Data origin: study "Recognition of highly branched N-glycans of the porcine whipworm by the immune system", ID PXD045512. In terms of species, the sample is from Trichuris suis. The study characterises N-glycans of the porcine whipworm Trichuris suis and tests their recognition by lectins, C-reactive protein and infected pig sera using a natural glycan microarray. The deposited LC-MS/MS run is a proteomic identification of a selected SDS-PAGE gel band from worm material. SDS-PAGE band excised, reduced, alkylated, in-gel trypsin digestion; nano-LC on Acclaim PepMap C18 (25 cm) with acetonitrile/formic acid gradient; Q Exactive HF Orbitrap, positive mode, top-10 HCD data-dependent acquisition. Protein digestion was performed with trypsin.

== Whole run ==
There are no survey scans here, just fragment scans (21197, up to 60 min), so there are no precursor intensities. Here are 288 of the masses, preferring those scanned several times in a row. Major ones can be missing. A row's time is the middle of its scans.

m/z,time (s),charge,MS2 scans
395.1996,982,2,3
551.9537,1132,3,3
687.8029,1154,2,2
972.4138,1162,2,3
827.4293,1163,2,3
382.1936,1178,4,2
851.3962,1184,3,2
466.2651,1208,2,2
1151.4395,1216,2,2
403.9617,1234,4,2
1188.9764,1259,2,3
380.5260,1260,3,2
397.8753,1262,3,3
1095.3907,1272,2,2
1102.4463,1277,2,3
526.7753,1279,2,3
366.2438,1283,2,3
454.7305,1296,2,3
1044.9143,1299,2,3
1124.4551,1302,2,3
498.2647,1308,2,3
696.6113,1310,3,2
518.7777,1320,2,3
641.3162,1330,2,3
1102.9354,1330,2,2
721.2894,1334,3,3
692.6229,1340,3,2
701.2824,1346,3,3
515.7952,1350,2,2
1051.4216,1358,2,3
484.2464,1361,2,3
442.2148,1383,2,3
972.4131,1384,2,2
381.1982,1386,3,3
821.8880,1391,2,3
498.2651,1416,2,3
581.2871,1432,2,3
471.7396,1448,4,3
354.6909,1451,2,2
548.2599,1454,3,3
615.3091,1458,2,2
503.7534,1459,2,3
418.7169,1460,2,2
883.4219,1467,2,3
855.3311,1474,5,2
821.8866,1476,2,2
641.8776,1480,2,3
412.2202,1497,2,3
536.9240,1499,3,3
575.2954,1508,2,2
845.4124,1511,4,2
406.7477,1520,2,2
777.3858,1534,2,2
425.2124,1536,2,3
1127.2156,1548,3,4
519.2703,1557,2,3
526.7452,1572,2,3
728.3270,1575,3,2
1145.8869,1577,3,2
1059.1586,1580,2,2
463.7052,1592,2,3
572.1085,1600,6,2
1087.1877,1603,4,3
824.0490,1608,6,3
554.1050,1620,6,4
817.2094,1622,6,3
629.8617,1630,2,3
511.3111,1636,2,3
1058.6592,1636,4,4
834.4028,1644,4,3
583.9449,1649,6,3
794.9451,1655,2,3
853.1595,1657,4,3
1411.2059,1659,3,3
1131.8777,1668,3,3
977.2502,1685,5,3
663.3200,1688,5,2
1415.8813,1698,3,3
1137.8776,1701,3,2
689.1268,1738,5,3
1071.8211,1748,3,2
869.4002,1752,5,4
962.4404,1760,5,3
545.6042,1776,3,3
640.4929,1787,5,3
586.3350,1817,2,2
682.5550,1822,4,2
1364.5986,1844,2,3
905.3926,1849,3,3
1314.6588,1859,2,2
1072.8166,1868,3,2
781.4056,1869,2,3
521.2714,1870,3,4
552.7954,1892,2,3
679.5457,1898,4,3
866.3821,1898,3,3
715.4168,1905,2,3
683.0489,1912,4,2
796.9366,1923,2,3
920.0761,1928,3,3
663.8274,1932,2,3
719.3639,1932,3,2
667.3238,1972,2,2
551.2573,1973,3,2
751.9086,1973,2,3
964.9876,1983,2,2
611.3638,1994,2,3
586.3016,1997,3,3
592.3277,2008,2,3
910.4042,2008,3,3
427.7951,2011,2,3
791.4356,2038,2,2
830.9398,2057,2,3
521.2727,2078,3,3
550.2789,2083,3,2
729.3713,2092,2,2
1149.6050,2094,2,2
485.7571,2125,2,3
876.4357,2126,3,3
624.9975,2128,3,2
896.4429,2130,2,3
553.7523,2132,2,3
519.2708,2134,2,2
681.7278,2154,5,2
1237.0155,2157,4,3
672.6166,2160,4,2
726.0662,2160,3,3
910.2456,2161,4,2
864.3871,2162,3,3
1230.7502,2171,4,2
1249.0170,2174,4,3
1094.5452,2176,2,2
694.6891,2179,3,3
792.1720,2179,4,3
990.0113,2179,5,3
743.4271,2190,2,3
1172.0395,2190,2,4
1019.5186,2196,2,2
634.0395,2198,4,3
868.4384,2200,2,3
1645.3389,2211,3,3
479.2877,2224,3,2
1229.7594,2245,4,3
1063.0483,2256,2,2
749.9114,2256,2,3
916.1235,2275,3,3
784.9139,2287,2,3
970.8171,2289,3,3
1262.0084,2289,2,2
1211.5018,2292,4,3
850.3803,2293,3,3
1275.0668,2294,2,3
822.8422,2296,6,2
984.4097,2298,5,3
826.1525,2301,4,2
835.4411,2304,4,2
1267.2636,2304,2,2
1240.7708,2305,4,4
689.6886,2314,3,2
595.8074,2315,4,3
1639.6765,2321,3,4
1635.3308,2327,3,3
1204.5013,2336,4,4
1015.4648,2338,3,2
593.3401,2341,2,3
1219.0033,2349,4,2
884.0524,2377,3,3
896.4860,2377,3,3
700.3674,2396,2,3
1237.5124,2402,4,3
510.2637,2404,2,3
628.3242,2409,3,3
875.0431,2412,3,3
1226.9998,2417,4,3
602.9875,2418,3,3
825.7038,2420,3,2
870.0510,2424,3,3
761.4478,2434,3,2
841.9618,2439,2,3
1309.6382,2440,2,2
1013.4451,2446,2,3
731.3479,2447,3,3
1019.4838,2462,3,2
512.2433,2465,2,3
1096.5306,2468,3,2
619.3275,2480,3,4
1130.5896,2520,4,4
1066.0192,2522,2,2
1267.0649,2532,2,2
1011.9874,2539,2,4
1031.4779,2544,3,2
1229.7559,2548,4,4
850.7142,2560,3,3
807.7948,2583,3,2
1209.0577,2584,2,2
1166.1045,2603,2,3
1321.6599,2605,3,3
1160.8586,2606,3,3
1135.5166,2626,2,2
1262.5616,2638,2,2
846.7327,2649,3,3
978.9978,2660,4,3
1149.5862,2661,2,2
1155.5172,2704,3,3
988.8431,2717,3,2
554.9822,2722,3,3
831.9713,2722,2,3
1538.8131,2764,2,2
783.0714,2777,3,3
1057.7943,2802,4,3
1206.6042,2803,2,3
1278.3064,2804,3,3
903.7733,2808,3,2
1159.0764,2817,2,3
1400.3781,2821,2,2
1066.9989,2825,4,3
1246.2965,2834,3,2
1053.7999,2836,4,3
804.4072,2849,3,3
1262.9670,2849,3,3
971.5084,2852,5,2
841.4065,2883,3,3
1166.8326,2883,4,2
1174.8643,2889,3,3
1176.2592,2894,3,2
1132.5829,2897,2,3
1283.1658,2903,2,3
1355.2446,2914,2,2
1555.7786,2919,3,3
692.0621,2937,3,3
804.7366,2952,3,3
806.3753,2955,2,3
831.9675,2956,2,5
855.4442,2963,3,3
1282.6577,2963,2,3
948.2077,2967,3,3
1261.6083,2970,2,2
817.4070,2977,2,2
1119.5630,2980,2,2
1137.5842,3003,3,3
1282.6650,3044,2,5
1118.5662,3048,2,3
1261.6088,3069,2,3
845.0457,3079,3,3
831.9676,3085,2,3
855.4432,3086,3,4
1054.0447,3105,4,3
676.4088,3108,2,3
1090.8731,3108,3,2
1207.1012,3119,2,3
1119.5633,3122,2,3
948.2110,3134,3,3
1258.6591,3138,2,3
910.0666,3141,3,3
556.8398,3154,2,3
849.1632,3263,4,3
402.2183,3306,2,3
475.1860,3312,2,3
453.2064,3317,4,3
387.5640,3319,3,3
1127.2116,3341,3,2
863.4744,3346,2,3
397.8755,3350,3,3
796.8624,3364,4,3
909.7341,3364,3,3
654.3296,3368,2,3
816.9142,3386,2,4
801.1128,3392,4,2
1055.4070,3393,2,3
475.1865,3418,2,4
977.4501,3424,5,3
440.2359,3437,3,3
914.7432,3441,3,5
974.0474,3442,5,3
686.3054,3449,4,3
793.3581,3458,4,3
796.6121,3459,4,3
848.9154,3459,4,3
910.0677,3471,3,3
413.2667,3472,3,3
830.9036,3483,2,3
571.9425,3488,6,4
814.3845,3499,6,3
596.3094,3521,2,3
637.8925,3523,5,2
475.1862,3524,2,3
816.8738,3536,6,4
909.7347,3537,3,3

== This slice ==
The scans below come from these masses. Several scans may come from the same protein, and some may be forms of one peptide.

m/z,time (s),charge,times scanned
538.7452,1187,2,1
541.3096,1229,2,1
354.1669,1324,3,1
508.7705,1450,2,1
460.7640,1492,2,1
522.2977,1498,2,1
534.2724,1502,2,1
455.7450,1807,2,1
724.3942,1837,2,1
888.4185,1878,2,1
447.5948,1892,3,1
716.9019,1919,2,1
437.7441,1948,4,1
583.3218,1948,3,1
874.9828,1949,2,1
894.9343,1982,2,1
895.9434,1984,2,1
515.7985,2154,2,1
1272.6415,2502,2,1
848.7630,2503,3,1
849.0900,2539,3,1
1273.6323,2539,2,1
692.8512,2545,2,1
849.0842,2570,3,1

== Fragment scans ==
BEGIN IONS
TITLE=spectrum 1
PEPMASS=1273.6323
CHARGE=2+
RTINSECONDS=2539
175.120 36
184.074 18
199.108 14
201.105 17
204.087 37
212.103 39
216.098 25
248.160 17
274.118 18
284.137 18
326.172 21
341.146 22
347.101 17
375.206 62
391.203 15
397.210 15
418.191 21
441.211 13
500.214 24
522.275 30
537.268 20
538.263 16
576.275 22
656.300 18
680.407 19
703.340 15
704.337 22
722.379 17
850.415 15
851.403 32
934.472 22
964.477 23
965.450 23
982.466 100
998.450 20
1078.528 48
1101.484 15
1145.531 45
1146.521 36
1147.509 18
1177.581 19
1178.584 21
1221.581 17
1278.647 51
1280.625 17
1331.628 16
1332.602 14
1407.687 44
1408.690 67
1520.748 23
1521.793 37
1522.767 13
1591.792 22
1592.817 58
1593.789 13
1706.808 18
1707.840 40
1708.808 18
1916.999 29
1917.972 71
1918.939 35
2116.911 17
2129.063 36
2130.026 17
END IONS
Assignments: [(175.120, "y1 +R"), (576.275, "y5"), (704.337, "y6 +Q"), (851.403, "y7 +F"), (964.477, "y8 +L"), (1078.528, "y9 +N"), (1177.581, "y10 +V"), (1278.647, "y11 +T"), (1407.687, "y12 +E"), (1520.748, "y13 +I"), (1591.792, "y14 +A"), (1706.808, "y15 +D"), (1916.999, "y17 +PL"), (418.191, "b4"), (326.172, "internal-PLD"), (397.210, "internal-PLDA"), (537.268, "internal-PNPLD"), (1178.584, "y10 M+1"), (1408.690, "y12 M+1")]
Peptide matches: {"TTNTPNPLDAIETVNLFQSQAN(deam)R isolated at M+1": 0.60, "TTNTPNPLDAIETVNLFQSQ(deam)ANR isolated at M+1": 0.05, "something else": 0.35}

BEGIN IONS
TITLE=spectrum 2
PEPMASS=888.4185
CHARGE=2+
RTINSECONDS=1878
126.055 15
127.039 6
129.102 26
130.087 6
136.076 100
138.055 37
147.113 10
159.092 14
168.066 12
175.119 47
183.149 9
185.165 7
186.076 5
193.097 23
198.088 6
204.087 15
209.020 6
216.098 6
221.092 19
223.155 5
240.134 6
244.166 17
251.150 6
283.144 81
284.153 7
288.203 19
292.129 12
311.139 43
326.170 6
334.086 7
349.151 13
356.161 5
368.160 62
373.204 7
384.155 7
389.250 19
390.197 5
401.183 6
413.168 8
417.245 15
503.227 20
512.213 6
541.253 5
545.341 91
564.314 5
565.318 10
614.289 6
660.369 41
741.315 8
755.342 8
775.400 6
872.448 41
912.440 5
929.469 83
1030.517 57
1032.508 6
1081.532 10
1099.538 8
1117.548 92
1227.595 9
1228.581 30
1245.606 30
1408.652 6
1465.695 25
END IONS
Assignments: [(175.119, "y1 +R"), (288.203, "y2 +L"), (389.250, "y3 +T"), (545.341, "y5 +GV"), (660.369, "y6 +D"), (775.400, "y7 +D"), (872.448, "y8 +P"), (929.469, "y9 +G"), (1030.517, "y10 +T"), (1117.548, "y11 +S"), (1245.606, "y12 +Q"), (1465.695, "y14 +GY"), (311.139, "b2 +FY"), (368.160, "b3 +G"), (912.440, "y9-NH3"), (1099.538, "y11-H2O"), (1227.595, "y12-H2O"), (1228.581, "y12-NH3"), (283.144, "a2"), (193.097, "internal-YG-CO"), (198.088, "internal-QS-H2O"), (216.098, "internal-QS"), (221.092, "internal-YG"), (292.129, "internal-YQ"), (349.151, "internal-GYQ"), (384.155, "internal-YGY"), (512.213, "internal-YGYQ"), (136.076, "Imm-Y")]
Peptide matches: {"FYGYQSTGPDDGVTLR": 0.99}

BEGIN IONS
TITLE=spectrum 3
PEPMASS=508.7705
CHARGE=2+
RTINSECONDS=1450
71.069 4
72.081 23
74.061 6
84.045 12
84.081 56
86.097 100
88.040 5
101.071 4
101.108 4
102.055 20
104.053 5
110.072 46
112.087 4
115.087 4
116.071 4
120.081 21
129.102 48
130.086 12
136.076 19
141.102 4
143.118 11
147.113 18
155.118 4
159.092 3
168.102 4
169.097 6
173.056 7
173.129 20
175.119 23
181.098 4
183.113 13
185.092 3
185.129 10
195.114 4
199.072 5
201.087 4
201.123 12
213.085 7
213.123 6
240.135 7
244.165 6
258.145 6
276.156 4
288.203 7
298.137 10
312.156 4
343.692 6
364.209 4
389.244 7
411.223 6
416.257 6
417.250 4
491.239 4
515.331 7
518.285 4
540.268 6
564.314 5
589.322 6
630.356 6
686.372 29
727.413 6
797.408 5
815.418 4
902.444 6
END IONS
Assignments: [(147.113, "y1 +K"), (276.156, "y2 +E"), (389.244, "y3 +L"), (518.285, "y4 +E"), (589.322, "y5 +A"), (686.372, "y6 +P"), (343.692, "y6^2+"), (815.418, "y7 +E"), (902.444, "y8 +S"), (201.123, "b2 +LS"), (129.102, "y1-H2O"), (130.086, "y1-NH3"), (258.145, "y2-H2O"), (797.408, "y7-H2O"), (183.113, "b2-H2O"), (312.156, "b3-H2O"), (173.129, "a2"), (411.223, "internal-PAEL"), (540.268, "internal-PAELE"), (84.045, "Imm-E-H2O"), (84.081, "Imm-K-NH3"), (86.097, "Imm-L/I"), (101.108, "Imm-K"), (102.055, "Imm-E")]
Peptide matches: {"LSEPAELEK isolated at M+1": 0.99}

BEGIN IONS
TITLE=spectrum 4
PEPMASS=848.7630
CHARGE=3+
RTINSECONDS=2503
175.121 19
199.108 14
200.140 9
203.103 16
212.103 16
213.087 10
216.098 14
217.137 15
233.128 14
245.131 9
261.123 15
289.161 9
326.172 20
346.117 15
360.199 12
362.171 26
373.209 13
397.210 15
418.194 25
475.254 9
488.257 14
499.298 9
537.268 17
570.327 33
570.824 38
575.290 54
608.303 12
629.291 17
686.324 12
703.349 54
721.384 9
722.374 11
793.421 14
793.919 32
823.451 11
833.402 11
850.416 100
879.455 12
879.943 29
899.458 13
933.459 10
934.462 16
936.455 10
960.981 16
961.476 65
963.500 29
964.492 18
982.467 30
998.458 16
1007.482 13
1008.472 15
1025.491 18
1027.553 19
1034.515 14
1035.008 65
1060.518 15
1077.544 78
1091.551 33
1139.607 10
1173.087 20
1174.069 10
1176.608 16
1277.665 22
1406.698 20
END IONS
Assignments: [(175.121, "y1 +R"), (289.161, "y2 +N"), (360.199, "y3 +A"), (488.257, "y4 +Q"), (575.290, "y5 +S"), (703.349, "y6 +Q"), (850.416, "y7 +F"), (963.500, "y8 +L"), (1077.544, "y9 +N"), (1176.608, "y10 +V"), (1277.665, "y11 +T"), (1406.698, "y12 +E"), (203.103, "b2 +TT"), (418.194, "b4 +NT"), (629.291, "b6 +PN"), (1025.491, "b10"), (686.324, "y6-NH3"), (1060.518, "y9-NH3"), (1007.482, "b10-H2O"), (1008.472, "b10-NH3"), (199.108, "internal-TP"), (212.103, "internal-PN"), (216.098, "internal-TN"), (326.172, "internal-PLD"), (397.210, "internal-PLDA"), (537.268, "internal-PNPLD"), (608.303, "internal-PNPLDA")]
Peptide matches: {"TTNTPNPLDAIETVNLFQSQANR": 0.99}

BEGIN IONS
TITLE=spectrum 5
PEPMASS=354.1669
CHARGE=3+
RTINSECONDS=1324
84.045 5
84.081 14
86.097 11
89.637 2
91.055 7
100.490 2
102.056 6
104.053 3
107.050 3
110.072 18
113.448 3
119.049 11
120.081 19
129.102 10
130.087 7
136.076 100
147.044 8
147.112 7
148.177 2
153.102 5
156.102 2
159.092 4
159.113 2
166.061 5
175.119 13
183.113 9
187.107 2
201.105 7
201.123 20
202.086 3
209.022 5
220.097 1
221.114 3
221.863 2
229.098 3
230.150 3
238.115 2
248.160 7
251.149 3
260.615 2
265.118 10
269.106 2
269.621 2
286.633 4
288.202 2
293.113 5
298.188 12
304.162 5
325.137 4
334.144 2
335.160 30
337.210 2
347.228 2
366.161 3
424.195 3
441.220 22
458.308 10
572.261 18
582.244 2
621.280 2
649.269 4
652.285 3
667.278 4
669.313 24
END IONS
Assignments: [(175.119, "y1 +R"), (304.162, "y2 +E"), (441.220, "y3 +H"), (221.114, "y3^2+"), (572.261, "y4 +M"), (286.633, "y4^2+"), (669.313, "y5 +P"), (335.160, "y5^2+"), (293.113, "b2 +YE"), (424.195, "y3-NH3"), (652.285, "y5-NH3"), (265.118, "a2"), (201.105, "internal-PM-CO"), (229.098, "internal-PM"), (269.106, "internal-MH"), (366.161, "internal-PMH"), (84.045, "Imm-E-H2O"), (102.056, "Imm-E"), (104.053, "Imm-M"), (110.072, "Imm-H"), (136.076, "Imm-Y")]
Peptide matches: {"YEVPMHER": 0.99}

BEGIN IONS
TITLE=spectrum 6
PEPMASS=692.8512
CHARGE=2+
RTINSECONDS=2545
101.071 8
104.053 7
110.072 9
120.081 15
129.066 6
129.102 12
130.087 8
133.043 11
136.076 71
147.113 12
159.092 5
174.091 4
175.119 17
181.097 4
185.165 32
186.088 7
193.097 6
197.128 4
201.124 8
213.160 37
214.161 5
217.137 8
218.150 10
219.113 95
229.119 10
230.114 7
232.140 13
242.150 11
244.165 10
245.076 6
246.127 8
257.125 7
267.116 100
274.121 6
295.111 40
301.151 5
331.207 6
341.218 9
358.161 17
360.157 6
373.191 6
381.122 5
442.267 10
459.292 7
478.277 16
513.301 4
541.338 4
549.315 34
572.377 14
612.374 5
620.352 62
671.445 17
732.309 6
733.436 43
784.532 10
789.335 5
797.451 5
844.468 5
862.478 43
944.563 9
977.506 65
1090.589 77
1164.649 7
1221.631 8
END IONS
Assignments: [(175.119, "y1 +R"), (232.140, "y2 +G"), (331.207, "y3 +V"), (478.277, "y4 +F"), (549.315, "y5 +A"), (620.352, "y6 +A"), (733.436, "y7 +L"), (862.478, "y8 +E"), (977.506, "y9 +D"), (1090.589, "y10 +L"), (1221.631, "y11 +M"), (295.111, "b2 +YM"), (844.468, "y8-H2O"), (267.116, "a2"), (201.124, "internal-LD-CO"), (219.113, "internal-AF"), (229.119, "internal-LD"), (245.076, "internal-DE"), (358.161, "internal-LDE"), (360.157, "internal-MLD"), (104.053, "Imm-M"), (120.081, "Imm-F"), (136.076, "Imm-Y")]
Peptide matches: {"YMLDELAAFVGR": 0.99}
Probably co-isolated: VLVTGAAGQIGYC(cam)IVLQIAK (3+), giving y1 147.113, b2 213.160, y2 218.150, y4 459.292, b6 541.338, y5 572.377, b7 612.374, y6 671.445, y7 784.532, b9 797.451, y8 944.563, y10 1164.649

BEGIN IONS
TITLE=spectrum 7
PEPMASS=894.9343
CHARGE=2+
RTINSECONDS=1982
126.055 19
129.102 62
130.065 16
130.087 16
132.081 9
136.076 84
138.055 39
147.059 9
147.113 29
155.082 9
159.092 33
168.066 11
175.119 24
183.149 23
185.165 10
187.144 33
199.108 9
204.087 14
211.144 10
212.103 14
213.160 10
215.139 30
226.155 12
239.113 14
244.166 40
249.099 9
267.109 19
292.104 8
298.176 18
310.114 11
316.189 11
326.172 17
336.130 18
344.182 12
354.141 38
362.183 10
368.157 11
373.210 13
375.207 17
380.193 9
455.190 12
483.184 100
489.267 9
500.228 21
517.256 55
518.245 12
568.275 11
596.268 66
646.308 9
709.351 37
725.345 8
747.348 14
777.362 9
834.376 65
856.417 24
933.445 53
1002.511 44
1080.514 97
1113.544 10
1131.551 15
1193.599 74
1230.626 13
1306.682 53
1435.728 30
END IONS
Assignments: [(175.119, "y1 +R"), (517.256, "y4 +PMN"), (747.348, "y6 +TE"), (834.376, "y7 +S"), (933.445, "y8 +V"), (1080.514, "y9 +F"), (1193.599, "y10 +L"), (1306.682, "y11 +L"), (1435.728, "y12 +E"), (354.141, "b3 +DTH"), (483.184, "b4 +E"), (596.268, "b5 +L"), (709.351, "b6 +L"), (856.417, "b7 +F"), (500.228, "y4-NH3"), (336.130, "b3-H2O"), (455.190, "a4"), (568.275, "a5"), (239.113, "internal-TH"), (249.099, "internal-HE-H2O"), (267.109, "internal-HE"), (362.183, "internal-HEL-H2O"), (368.157, "internal-THE"), (380.193, "internal-HEL")]
Peptide matches: {"DTHELLFVSTEPMNR": 0.99}

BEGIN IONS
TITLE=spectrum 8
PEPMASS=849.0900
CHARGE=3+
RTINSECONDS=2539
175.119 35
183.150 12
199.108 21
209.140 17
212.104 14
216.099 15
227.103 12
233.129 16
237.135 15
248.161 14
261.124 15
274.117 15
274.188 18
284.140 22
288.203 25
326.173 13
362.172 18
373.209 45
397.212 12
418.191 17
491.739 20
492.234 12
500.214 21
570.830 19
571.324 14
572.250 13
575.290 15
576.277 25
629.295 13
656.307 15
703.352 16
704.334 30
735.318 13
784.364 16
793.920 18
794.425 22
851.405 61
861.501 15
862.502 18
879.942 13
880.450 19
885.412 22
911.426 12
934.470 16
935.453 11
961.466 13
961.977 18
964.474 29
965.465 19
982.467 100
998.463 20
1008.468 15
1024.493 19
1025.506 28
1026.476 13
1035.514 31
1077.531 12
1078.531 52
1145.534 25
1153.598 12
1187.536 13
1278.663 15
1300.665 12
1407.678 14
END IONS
Assignments: [(175.119, "y1 +R"), (575.290, "y5"), (704.334, "y6 +Q(deam)"), (851.405, "y7 +F"), (964.474, "y8 +L"), (1078.531, "y9 +N"), (1278.663, "y11 +TV"), (1407.678, "y12 +E"), (418.191, "b4"), (629.295, "b6 +PN"), (1025.506, "b10"), (1008.468, "b10-NH3"), (326.173, "internal-PLD"), (397.212, "internal-PLDA")]
Peptide matches: {"TTNTPNPLDAIETVNLFQ(deam)SQANR": 0.40, "TTNTPNPLDAIETVNLFQSQAN(deam)R": 0.30, "TTNTPNPLDAIETVNLFQSQ(deam)ANR": 0.25}
The peaks do not settle the modification site.

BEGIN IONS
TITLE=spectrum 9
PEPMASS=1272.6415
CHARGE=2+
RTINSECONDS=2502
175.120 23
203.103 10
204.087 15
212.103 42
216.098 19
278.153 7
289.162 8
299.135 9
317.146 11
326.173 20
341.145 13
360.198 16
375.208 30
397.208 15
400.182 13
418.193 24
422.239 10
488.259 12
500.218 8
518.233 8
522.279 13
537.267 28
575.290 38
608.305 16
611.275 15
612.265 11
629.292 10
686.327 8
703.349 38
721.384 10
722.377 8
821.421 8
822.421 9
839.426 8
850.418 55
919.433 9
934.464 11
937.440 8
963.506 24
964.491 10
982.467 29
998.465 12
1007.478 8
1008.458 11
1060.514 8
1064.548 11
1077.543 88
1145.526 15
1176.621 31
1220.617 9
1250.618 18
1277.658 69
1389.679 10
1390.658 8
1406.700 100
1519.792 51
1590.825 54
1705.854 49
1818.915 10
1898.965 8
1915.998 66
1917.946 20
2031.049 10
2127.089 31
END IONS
The same neutral mass as scan 4, in a different charge state and at about the same time. Shared peaks include that scan's y5, y6, y7, y8, y9, y10, y11 and y12.
Assignments: [(175.120, "y1 +R"), (289.162, "y2 +N"), (360.198, "y3 +A"), (488.259, "y4 +Q"), (575.290, "y5 +S"), (703.349, "y6 +Q"), (850.418, "y7 +F"), (963.506, "y8 +L"), (1077.543, "y9 +N"), (1176.621, "y10 +V"), (1277.658, "y11 +T"), (1406.700, "y12 +E"), (1519.792, "y13 +I"), (1590.825, "y14 +A"), (1705.854, "y15 +D"), (1818.915, "y16 +L"), (1915.998, "y17 +P"), (2127.089, "y19 +PN"), (203.103, "b2 +TT"), (317.146, "b3 +N"), (418.193, "b4 +T"), (629.292, "b6 +PN"), (839.426, "b8 +PL"), (686.327, "y6-NH3"), (1060.514, "y9-NH3"), (1389.679, "y12-NH3"), (1898.965, "y17-NH3"), (299.135, "b3-H2O"), (400.182, "b4-H2O"), (611.275, "b6-H2O"), (612.265, "b6-NH3"), (821.421, "b8-H2O"), (937.440, "b9-NH3"), (1007.478, "b10-H2O"), (1008.458, "b10-NH3"), (212.103, "internal-PN"), (216.098, "internal-TN"), (326.173, "internal-PLD"), (397.208, "internal-PLDA"), (422.239, "internal-PNPL"), (537.267, "internal-PNPLD"), (608.305, "internal-PNPLDA")]
Peptide matches: {"TTNTPNPLDAIETVNLFQSQANR": 0.99}

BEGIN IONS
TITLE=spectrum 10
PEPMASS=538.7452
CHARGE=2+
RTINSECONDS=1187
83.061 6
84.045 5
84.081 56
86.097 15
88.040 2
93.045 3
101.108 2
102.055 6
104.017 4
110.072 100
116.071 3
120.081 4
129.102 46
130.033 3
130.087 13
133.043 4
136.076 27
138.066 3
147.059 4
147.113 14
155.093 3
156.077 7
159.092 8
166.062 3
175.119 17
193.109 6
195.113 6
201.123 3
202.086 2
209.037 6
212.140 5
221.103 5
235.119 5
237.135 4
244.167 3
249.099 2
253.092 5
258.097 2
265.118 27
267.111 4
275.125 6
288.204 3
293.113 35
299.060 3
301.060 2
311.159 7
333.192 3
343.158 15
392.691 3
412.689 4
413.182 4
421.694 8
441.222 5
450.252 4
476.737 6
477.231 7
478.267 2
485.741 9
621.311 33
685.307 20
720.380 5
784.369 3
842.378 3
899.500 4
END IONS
Compared with scan 5, the neutral mass is about 16.00 Da heavier. The peaks in common include scan 5's b2, y1 and y3. Shifted by that mass, divided by the ion's charge: scan 5's y5 to 685.307, y5^2+ to 343.158.
Assignments: [(175.119, "y1 +R"), (441.222, "y3 +HE"), (685.307, "y5 +PM(ox)"), (343.158, "y5^2+"), (784.369, "y6 +V"), (392.691, "y6^2+"), (293.113, "b2 +YE"), (621.311, "y5-CH4SO"), (311.159, "y5-CH4SO^2+"), (720.380, "y6-CH4SO"), (265.118, "a2"), (84.045, "Imm-E-H2O"), (102.055, "Imm-E"), (110.072, "Imm-H"), (136.076, "Imm-Y")]
Peptide matches: {"YEVPM(ox)HER": 0.95}

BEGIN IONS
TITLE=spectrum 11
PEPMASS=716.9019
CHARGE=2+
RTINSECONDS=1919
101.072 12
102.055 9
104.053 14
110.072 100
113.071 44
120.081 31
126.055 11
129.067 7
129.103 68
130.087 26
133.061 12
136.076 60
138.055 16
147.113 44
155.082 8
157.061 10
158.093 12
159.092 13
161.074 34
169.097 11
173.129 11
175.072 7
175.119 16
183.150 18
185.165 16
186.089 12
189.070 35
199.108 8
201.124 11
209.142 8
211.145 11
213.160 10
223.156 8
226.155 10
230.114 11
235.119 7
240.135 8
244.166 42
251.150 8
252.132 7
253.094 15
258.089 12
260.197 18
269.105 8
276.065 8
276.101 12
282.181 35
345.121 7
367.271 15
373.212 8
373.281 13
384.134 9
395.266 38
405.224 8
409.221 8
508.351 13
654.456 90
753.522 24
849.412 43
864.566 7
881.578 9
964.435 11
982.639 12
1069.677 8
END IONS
Assignments: [(147.113, "y1 +K"), (260.197, "y2 +I"), (373.281, "y3 +I"), (654.456, "y6 +PAL"), (753.522, "y7 +V"), (881.578, "y8 +Q"), (982.639, "y9 +T"), (189.070, "b2 +GM"), (276.101, "b3 +S"), (129.103, "y1-H2O"), (130.087, "y1-NH3"), (864.566, "y8-NH3"), (258.089, "b3-H2O"), (345.121, "b4-H2O"), (161.074, "a2"), (282.181, "internal-PAL"), (395.266, "internal-PALI"), (508.351, "internal-PALII"), (101.072, "Imm-Q"), (104.053, "Imm-M")]
Peptide matches: {"GMSSSTQVPALIIK isolated at M+1": 0.99}

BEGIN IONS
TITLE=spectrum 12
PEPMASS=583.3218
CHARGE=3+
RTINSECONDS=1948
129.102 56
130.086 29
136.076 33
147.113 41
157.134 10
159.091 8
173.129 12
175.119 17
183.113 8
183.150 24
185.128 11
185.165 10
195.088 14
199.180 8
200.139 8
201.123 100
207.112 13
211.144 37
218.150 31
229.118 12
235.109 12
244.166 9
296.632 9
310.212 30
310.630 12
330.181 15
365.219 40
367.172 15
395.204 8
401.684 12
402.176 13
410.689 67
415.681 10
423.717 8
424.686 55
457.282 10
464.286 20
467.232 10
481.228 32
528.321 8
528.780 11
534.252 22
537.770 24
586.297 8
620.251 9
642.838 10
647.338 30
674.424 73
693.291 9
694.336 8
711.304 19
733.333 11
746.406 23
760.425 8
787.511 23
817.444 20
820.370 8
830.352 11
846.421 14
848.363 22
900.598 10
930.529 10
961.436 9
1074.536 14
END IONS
Assignments: [(147.113, "y1 +K"), (218.150, "y2 +A"), (365.219, "y3 +F"), (183.113, "y3^2+"), (464.286, "y4 +V"), (674.424, "y6 +PL"), (787.511, "y7 +L"), (900.598, "y8 +L"), (760.425, "y14^2+"), (229.118, "b2 +DI"), (711.304, "b7"), (848.363, "b8 +H"), (424.686, "b8^2+"), (481.228, "b9^2+ +L"), (1074.536, "b10 +L"), (537.770, "b10^2+"), (586.297, "b11^2+ +P"), (642.838, "b12^2+ +L"), (129.102, "y1-H2O"), (130.086, "y1-NH3"), (200.139, "y2-H2O"), (693.291, "b7-H2O"), (830.352, "b8-H2O"), (415.681, "b8-H2O^2+"), (201.123, "a2"), (820.370, "a8"), (183.150, "internal-LP-CO"), (195.088, "internal-GH"), (211.144, "internal-LP"), (310.212, "internal-PLV"), (395.204, "internal-IGHS"), (457.282, "internal-PLVF"), (528.321, "internal-PLVFA")]
Peptide matches: {"DIGHSNSHLLPLVFAK": 0.99}

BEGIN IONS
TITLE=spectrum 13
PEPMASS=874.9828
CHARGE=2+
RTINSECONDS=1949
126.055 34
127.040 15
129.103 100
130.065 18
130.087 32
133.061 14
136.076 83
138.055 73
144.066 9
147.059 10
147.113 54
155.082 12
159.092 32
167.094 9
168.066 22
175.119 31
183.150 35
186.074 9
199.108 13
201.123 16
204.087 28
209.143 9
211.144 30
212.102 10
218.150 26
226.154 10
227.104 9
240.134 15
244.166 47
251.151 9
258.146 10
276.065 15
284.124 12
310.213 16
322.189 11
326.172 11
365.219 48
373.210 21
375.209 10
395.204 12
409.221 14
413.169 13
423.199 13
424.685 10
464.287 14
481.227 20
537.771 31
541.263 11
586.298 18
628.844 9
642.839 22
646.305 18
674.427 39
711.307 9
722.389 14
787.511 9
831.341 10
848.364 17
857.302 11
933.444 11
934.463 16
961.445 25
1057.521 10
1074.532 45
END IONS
Assignments: [(147.113, "y1 +K"), (218.150, "y2 +A"), (365.219, "y3 +F"), (464.287, "y4 +V"), (674.427, "y6 +PL"), (787.511, "y7 +L"), (423.199, "b4"), (711.307, "b7 +SNS"), (848.364, "b8 +H"), (424.685, "b8^2+"), (961.445, "b9 +L"), (481.227, "b9^2+"), (1074.532, "b10 +L"), (537.771, "b10^2+"), (586.298, "b11^2+ +P"), (642.839, "b12^2+ +L"), (129.103, "y1-H2O"), (130.087, "y1-NH3"), (831.341, "b8-NH3"), (201.123, "a2"), (258.146, "a3"), (395.204, "a4"), (310.213, "internal-PLV")]
Peptide matches: {"DIGHSNSHLLPLVFAK isolated at M+1": 0.99}

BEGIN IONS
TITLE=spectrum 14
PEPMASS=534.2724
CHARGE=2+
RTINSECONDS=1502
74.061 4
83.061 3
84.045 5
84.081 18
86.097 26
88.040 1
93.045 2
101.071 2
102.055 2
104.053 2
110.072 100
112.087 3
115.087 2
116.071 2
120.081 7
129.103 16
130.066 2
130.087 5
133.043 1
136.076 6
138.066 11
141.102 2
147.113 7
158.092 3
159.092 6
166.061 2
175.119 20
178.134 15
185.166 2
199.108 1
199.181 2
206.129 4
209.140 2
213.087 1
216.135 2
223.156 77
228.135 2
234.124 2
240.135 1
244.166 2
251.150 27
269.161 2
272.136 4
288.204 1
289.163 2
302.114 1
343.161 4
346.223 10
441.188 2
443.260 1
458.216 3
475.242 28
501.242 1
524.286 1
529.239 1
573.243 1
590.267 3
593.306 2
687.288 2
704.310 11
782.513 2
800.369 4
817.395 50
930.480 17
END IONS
Assignments: [(175.119, "y1 +R"), (289.163, "y2 +N"), (475.242, "y3 +W"), (590.267, "y4 +D"), (704.310, "y5 +N"), (817.395, "y6 +L"), (930.480, "y7 +I"), (251.150, "b2 +HI"), (593.306, "b5 +LND"), (158.092, "y1-NH3"), (272.136, "y2-NH3"), (458.216, "y3-NH3"), (573.243, "y4-NH3"), (687.288, "y5-NH3"), (800.369, "y6-NH3"), (346.223, "b3-H2O"), (223.156, "a2"), (228.135, "internal-LN"), (302.114, "internal-DW"), (343.161, "internal-LND"), (529.239, "internal-LNDW"), (86.097, "Imm-L/I"), (88.040, "Imm-D"), (110.072, "Imm-H"), (112.087, "Imm-R-NH3"), (159.092, "Imm-W")]
Peptide matches: {"HILNDWNR": 0.99}

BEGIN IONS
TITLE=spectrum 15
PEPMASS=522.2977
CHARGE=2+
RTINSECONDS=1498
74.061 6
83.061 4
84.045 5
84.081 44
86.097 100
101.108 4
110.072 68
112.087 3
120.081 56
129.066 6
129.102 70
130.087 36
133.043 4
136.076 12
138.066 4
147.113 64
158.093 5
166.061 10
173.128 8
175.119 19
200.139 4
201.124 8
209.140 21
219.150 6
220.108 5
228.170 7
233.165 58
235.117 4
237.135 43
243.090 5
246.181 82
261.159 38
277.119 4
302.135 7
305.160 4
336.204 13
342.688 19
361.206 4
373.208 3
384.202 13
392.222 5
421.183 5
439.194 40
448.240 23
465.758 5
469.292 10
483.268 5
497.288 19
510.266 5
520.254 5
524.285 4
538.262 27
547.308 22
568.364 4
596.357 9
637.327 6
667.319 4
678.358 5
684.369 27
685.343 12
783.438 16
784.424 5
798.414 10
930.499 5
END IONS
Assignments: [(147.113, "y1 +K"), (246.181, "y2 +V"), (361.206, "y3 +D"), (448.240, "y4 +S"), (547.308, "y5 +V"), (684.369, "y6 +H"), (342.688, "y6^2+"), (783.438, "y7 +V"), (392.222, "y7^2+"), (930.499, "y8 +F"), (465.758, "y8^2+"), (261.159, "b2 +IF"), (497.288, "b4 +VH"), (596.357, "b5 +V"), (798.414, "b7 +SD"), (129.102, "y1-H2O"), (130.087, "y1-NH3"), (228.170, "y2-H2O"), (233.165, "a2"), (469.292, "a4"), (568.364, "a5"), (209.140, "internal-VH-CO"), (237.135, "internal-VH"), (302.135, "internal-VSD"), (336.204, "internal-VHV"), (384.202, "internal-FVH"), (439.194, "internal-HVSD"), (483.268, "internal-FVHV"), (84.081, "Imm-K-NH3"), (86.097, "Imm-L/I"), (101.108, "Imm-K"), (110.072, "Imm-H"), (120.081, "Imm-F")]
Peptide matches: {"IFVHVSDVK": 0.99}

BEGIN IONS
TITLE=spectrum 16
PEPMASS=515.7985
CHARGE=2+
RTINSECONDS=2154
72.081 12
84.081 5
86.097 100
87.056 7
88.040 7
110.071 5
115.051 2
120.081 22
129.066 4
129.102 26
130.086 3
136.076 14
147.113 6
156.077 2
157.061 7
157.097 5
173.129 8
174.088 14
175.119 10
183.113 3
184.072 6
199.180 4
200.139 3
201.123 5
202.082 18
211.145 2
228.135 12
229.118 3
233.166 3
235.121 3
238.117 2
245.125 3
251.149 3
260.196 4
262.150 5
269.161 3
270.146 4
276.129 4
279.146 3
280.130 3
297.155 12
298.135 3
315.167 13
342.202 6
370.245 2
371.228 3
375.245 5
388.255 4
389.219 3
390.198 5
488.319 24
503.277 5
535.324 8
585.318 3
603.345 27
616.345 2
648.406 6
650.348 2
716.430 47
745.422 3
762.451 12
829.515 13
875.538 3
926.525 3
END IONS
Assignments: [(175.119, "y1 +R"), (262.150, "y2 +S"), (488.319, "y4 +II"), (603.345, "y5 +D"), (716.430, "y6 +L"), (829.515, "y7 +I"), (202.082, "b2 +NS"), (315.167, "b3 +I"), (245.125, "y2-NH3"), (184.072, "b2-H2O"), (297.155, "b3-H2O"), (87.056, "a1"), (174.088, "a2"), (173.129, "internal-SI-CO"), (183.113, "internal-SI-H2O"), (201.123, "internal-SI"), (229.118, "internal-LD"), (342.202, "internal-ILD"), (86.097, "Imm-L/I"), (88.040, "Imm-D")]
Peptide matches: {"NSILDIISR": 0.99}
Probably co-isolated: GVINLFQIK (2+), giving y1 147.113, b2 157.097, y2 260.196, y3 388.255, y4 535.324, y5 648.406, y6 762.451, y7 875.538

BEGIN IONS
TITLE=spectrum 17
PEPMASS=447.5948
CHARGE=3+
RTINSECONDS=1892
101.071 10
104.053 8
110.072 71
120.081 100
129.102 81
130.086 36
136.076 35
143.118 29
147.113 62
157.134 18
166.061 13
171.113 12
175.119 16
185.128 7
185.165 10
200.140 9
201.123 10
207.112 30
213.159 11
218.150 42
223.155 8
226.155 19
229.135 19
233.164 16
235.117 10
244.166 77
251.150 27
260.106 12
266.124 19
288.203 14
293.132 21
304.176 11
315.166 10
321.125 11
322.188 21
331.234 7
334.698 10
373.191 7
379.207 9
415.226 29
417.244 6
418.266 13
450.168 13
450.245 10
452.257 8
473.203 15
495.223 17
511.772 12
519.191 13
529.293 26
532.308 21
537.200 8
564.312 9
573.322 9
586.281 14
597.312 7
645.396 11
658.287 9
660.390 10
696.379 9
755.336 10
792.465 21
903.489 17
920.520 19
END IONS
Assignments: [(147.113, "y1 +K"), (218.150, "y2 +A"), (331.234, "y3 +L"), (418.266, "y4 +S"), (532.308, "y5 +N"), (645.396, "y6 +L"), (792.465, "y7 +F"), (920.520, "y8 +Q"), (529.293, "y9^2+ +H"), (171.113, "b2 +VA"), (696.379, "b6"), (129.102, "y1-H2O"), (130.086, "y1-NH3"), (200.140, "y2-H2O"), (201.123, "y2-NH3"), (903.489, "y8-NH3"), (143.118, "a2"), (157.134, "internal-AL-CO"), (185.128, "internal-AL"), (223.155, "internal-LH-CO"), (251.150, "internal-LH"), (266.124, "internal-HQ"), (315.166, "internal-LNS"), (322.188, "internal-ALH"), (379.207, "internal-LHQ"), (450.245, "internal-ALHQ"), (101.071, "Imm-Q"), (110.072, "Imm-H"), (120.081, "Imm-F")]
Peptide matches: {"VALHQFLNSLAK": 0.99}

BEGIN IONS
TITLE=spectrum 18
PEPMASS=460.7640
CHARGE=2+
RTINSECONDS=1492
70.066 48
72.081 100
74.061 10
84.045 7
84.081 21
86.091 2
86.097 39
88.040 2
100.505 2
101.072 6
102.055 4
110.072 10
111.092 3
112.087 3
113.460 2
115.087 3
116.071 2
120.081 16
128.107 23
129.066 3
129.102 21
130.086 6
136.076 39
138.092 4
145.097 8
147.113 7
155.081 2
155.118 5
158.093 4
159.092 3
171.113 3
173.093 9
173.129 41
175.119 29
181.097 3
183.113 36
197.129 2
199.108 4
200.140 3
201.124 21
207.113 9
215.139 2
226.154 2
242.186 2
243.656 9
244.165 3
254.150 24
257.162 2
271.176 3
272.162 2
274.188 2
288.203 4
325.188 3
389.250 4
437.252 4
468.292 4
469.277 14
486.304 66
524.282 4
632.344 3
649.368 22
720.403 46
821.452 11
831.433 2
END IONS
Assignments: [(175.119, "y1 +R"), (288.203, "y2 +I"), (389.250, "y3 +T"), (486.304, "y4 +P"), (243.656, "y4^2+"), (649.368, "y5 +Y"), (325.188, "y5^2+"), (720.403, "y6 +A"), (821.452, "y7 +T"), (201.124, "b2 +VT"), (272.162, "b3 +A"), (158.093, "y1-NH3"), (271.176, "y2-NH3"), (468.292, "y4-H2O"), (469.277, "y4-NH3"), (632.344, "y5-NH3"), (183.113, "b2-H2O"), (254.150, "b3-H2O"), (173.129, "a2"), (244.165, "a3"), (145.097, "internal-TA-CO"), (155.081, "internal-TA-H2O"), (171.113, "internal-PT-CO"), (173.093, "internal-TA"), (181.097, "internal-PT-H2O"), (197.129, "internal-TI-H2O"), (199.108, "internal-PT"), (215.139, "internal-TI"), (70.066, "Imm-P"), (72.081, "Imm-V"), (74.061, "Imm-T"), (86.097, "Imm-L/I"), (112.087, "Imm-R-NH3"), (136.076, "Imm-Y")]
Peptide matches: {"VTAYPTIR": 0.99}

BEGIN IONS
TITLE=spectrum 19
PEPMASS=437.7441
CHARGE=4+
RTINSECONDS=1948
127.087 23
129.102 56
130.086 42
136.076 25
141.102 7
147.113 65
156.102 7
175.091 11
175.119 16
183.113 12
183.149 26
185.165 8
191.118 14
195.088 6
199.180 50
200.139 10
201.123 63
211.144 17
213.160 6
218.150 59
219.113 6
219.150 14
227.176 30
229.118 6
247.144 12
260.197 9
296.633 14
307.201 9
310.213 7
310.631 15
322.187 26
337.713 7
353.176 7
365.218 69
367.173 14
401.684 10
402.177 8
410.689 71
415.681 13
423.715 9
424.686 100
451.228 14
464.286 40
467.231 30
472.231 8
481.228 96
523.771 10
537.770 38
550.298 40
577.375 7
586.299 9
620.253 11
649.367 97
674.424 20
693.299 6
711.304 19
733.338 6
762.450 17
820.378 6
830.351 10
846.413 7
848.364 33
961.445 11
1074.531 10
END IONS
Same neutral mass as scan 12, at another charge and at about the same time. Recurring here: scan 12's b10^2+, b11^2+, y1, y2, y3, y3^2+, y4 and y6.
Assignments: [(147.113, "y1 +K"), (218.150, "y2 +A"), (365.218, "y3 +F"), (183.113, "y3^2+"), (464.286, "y4 +V"), (577.375, "y5 +L"), (674.424, "y6 +P"), (337.713, "y6^2+"), (229.118, "b2 +DI"), (711.304, "b7"), (848.364, "b8 +H"), (424.686, "b8^2+"), (961.445, "b9 +L"), (481.228, "b9^2+"), (1074.531, "b10 +L"), (537.770, "b10^2+"), (586.299, "b11^2+ +P"), (129.102, "y1-H2O"), (130.086, "y1-NH3"), (200.139, "y2-H2O"), (693.299, "b7-H2O"), (830.351, "b8-H2O"), (415.681, "b8-H2O^2+"), (201.123, "a2"), (183.149, "internal-LP-CO"), (185.165, "internal-LV-CO"), (191.118, "internal-FA-CO"), (195.088, "internal-GH"), (199.180, "internal-LL-CO"), (211.144, "internal-LP"), (213.160, "internal-LV"), (219.113, "internal-FA"), (219.150, "internal-VF-CO"), (227.176, "internal-LL"), (247.144, "internal-VF"), (310.213, "internal-PLV")]
Peptide matches: {"DIGHSNSHLLPLVFAK": 0.99}

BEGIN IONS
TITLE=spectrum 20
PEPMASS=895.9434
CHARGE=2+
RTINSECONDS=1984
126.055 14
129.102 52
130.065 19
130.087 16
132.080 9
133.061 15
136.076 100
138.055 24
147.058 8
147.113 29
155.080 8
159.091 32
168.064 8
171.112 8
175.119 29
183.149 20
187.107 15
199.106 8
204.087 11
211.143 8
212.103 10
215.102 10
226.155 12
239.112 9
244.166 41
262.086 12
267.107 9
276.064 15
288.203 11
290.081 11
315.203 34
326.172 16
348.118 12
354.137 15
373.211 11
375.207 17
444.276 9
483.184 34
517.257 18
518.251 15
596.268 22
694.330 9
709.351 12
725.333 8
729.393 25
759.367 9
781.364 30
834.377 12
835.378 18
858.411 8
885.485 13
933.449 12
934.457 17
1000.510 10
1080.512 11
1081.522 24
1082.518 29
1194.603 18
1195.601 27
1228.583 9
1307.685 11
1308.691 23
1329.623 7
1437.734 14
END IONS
Assignments: [(175.119, "y1 +R"), (517.257, "y4 +PMN"), (834.377, "y7 +STE"), (933.449, "y8 +V"), (1080.512, "y9 +F"), (354.137, "b3 +DTH"), (483.184, "b4 +E"), (596.268, "b5 +L"), (709.351, "b6 +L"), (835.378, "y7 M+1"), (934.457, "y8 M+1"), (1081.522, "y9 M+1"), (1082.518, "y9 M+2")]
Peptide matches: {"DTHELLFVSTEPMNR isolated at M+2": 0.90}

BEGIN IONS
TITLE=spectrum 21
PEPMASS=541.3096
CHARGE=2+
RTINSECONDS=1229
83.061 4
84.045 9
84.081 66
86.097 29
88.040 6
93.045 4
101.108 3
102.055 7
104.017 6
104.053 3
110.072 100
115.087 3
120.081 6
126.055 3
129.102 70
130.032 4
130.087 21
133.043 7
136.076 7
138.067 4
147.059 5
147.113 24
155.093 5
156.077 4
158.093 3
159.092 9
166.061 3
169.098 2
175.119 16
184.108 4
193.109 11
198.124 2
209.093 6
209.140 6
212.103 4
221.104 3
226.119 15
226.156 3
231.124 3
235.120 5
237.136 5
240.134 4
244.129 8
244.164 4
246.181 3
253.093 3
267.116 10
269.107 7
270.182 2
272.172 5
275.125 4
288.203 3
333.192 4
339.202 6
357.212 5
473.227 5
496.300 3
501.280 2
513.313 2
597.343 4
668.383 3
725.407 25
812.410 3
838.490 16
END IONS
Assignments: [(175.119, "y1 +R"), (496.300, "y4 +ALH"), (597.343, "y5 +T"), (668.383, "y6 +A"), (725.407, "y7 +G"), (838.490, "y8 +L"), (244.129, "b2 +DK"), (357.212, "b3 +L"), (158.093, "y1-NH3"), (226.119, "b2-H2O"), (339.202, "b3-H2O"), (88.040, "a1"), (84.081, "Imm-K-NH3"), (86.097, "Imm-L/I"), (101.108, "Imm-K"), (110.072, "Imm-H")]
Peptide matches: {"DKLGATALHR": 0.98}

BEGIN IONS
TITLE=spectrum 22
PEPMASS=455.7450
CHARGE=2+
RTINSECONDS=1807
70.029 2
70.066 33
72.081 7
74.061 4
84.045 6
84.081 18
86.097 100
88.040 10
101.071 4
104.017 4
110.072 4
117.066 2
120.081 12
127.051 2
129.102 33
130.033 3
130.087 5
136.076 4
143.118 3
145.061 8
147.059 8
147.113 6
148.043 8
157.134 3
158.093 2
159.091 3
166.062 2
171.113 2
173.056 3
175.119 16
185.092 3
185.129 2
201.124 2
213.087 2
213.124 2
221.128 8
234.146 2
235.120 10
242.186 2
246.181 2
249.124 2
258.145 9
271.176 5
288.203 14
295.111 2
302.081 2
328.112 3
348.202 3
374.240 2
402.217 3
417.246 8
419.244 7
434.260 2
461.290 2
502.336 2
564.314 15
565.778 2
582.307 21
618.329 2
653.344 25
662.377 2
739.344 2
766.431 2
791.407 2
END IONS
Assignments: [(175.119, "y1 +R"), (288.203, "y2 +L"), (419.244, "y3 +M"), (582.307, "y4 +Y"), (653.344, "y5 +A"), (766.431, "y6 +L"), (145.061, "b2 +SG"), (258.145, "b3 +L"), (158.093, "y1-NH3"), (271.176, "y2-NH3"), (402.217, "y3-NH3"), (127.051, "b2-H2O"), (117.066, "a2"), (143.118, "internal-GL-CO"), (157.134, "internal-LA-CO"), (171.113, "internal-GL"), (185.129, "internal-LA"), (295.111, "internal-YM"), (86.097, "Imm-L/I"), (136.076, "Imm-Y")]
Peptide matches: {"SGLAYMLR": 0.99}

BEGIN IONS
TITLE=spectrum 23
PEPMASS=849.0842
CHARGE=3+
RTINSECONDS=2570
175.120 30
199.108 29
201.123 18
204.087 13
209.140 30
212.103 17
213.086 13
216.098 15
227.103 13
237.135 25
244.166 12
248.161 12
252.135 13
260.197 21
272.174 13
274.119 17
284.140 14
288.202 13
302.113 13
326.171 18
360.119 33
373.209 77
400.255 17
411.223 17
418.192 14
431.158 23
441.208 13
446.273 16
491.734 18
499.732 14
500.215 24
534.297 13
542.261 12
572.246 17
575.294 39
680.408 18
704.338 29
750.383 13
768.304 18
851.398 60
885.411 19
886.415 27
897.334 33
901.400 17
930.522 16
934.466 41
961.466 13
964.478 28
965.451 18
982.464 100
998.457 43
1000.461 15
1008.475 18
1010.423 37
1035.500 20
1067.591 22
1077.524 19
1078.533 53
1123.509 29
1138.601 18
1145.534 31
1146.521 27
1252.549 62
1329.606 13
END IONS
Compared with scan 9, this peptide measures about 0.96 Da heavier. The peaks in common include that scan's b4, y1 and y5. Shifted by that mass: that scan's y7 to 851.398, y8 to 964.478.
Assignments: [(175.120, "y1 +R"), (575.294, "y5"), (704.338, "y6 +Q(deam)"), (851.398, "y7 +F"), (964.478, "y8 +L"), (1078.533, "y9 +N"), (418.192, "b4"), (1008.475, "b10-NH3")]
Peptide matches: {"TTNTPNPLDAIETVNLFQ(deam)SQANR": 0.90}

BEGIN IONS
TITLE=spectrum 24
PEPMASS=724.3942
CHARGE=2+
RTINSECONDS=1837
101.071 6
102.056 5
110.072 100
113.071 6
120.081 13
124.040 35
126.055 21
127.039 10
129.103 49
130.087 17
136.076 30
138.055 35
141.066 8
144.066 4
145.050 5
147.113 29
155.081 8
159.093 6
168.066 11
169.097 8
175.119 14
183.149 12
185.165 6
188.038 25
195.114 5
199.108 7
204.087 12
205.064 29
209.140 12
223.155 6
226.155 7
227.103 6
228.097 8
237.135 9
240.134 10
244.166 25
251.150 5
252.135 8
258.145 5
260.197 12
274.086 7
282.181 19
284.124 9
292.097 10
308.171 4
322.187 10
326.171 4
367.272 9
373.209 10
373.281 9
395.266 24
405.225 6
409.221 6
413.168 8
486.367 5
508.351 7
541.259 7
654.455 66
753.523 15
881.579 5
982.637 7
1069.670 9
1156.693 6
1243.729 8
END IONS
Assignments: [(147.113, "y1 +K"), (260.197, "y2 +I"), (373.281, "y3 +I"), (486.367, "y4 +L"), (654.455, "y6 +PA"), (753.523, "y7 +V"), (881.579, "y8 +Q"), (982.637, "y9 +T"), (1069.670, "y10 +S"), (1156.693, "y11 +S"), (1243.729, "y12 +S"), (205.064, "b2 +GM(ox)"), (292.097, "b3 +S"), (129.103, "y1-H2O"), (130.087, "y1-NH3"), (141.066, "b2-CH4SO"), (228.097, "b3-CH4SO"), (274.086, "b3-H2O"), (282.181, "internal-PAL"), (395.266, "internal-PALI"), (508.351, "internal-PALII"), (101.071, "Imm-Q")]
Peptide matches: {"GM(ox)SSSTQVPALIIK": 0.99}

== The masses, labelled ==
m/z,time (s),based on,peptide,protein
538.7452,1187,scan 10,YEVPM(ox)HER,Sulfhydryl oxidase (A0A085N8G2)
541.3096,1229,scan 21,DKLGATALHR,Sulfhydryl oxidase (A0A085N8G2)
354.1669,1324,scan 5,YEVPMHER,Sulfhydryl oxidase (A0A085N8G2)
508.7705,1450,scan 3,LSEPAELEK isolated at M+1,Sulfhydryl oxidase (A0A085N8G2)
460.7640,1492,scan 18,VTAYPTIR,Sulfhydryl oxidase (A0A085N8G2)
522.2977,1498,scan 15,IFVHVSDVK,Sulfhydryl oxidase (A0A085N8G2)
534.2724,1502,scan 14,HILNDWNR,Sulfhydryl oxidase (A0A085N8G2)
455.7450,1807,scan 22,SGLAYMLR,Sulfhydryl oxidase (A0A085N8G2)
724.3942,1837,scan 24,GM(ox)SSSTQVPALIIK,Sulfhydryl oxidase (A0A085N8G2)
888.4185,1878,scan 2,FYGYQSTGPDDGVTLR,Sulfhydryl oxidase (A0A085N8G2)
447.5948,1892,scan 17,VALHQFLNSLAK,Sulfhydryl oxidase (A0A085N8G2)
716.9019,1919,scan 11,GMSSSTQVPALIIK isolated at M+1,Sulfhydryl oxidase (A0A085N8G2)
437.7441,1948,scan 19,DIGHSNSHLLPLVFAK,Sulfhydryl oxidase (A0A085N8G2)
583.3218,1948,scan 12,DIGHSNSHLLPLVFAK,Sulfhydryl oxidase (A0A085N8G2)
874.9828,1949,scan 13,DIGHSNSHLLPLVFAK isolated at M+1,Sulfhydryl oxidase (A0A085N8G2)
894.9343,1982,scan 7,DTHELLFVSTEPMNR,Sulfhydryl oxidase (A0A085N8G2)
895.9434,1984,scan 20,DTHELLFVSTEPMNR isolated at M+2,Sulfhydryl oxidase (A0A085N8G2)
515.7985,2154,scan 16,NSILDIISR,Sulfhydryl oxidase (A0A085N8G2)
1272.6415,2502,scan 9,TTNTPNPLDAIETVNLFQSQANR,Sulfhydryl oxidase (A0A085N8G2)
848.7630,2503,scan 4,TTNTPNPLDAIETVNLFQSQANR,Sulfhydryl oxidase (A0A085N8G2)
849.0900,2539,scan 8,TTNTPNPLDAIETVNLFQ(deam)SQANR (site uncertain),Sulfhydryl oxidase (A0A085N8G2)
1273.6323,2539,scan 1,TTNTPNPLDAIETVNLFQSQAN(deam)R isolated at M+1 (uncertain),"Sulfhydryl oxidase (A0A085N8G2), if the peptide is right"
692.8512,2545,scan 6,YMLDELAAFVGR,Sulfhydryl oxidase (A0A085N8G2)
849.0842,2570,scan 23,TTNTPNPLDAIETVNLFQ(deam)SQANR,Sulfhydryl oxidase (A0A085N8G2)

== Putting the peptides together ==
- Scans 2, 3, 4, 5, 6, 7, 8, 9, 10, 11, 12, 13, 14, 15, 16, 17, 18, 19, 20, 21, 22, 23 and 24: 15 peptides of Sulfhydryl oxidase (M514_07643, A0A085N8G2). These scans cover residues 124-171, 241-254, 257-303, 332-356, 363-374, 384-395, 3293-3301 and 3440-3449 of its 3669 residues. Scan 1 may belong here too.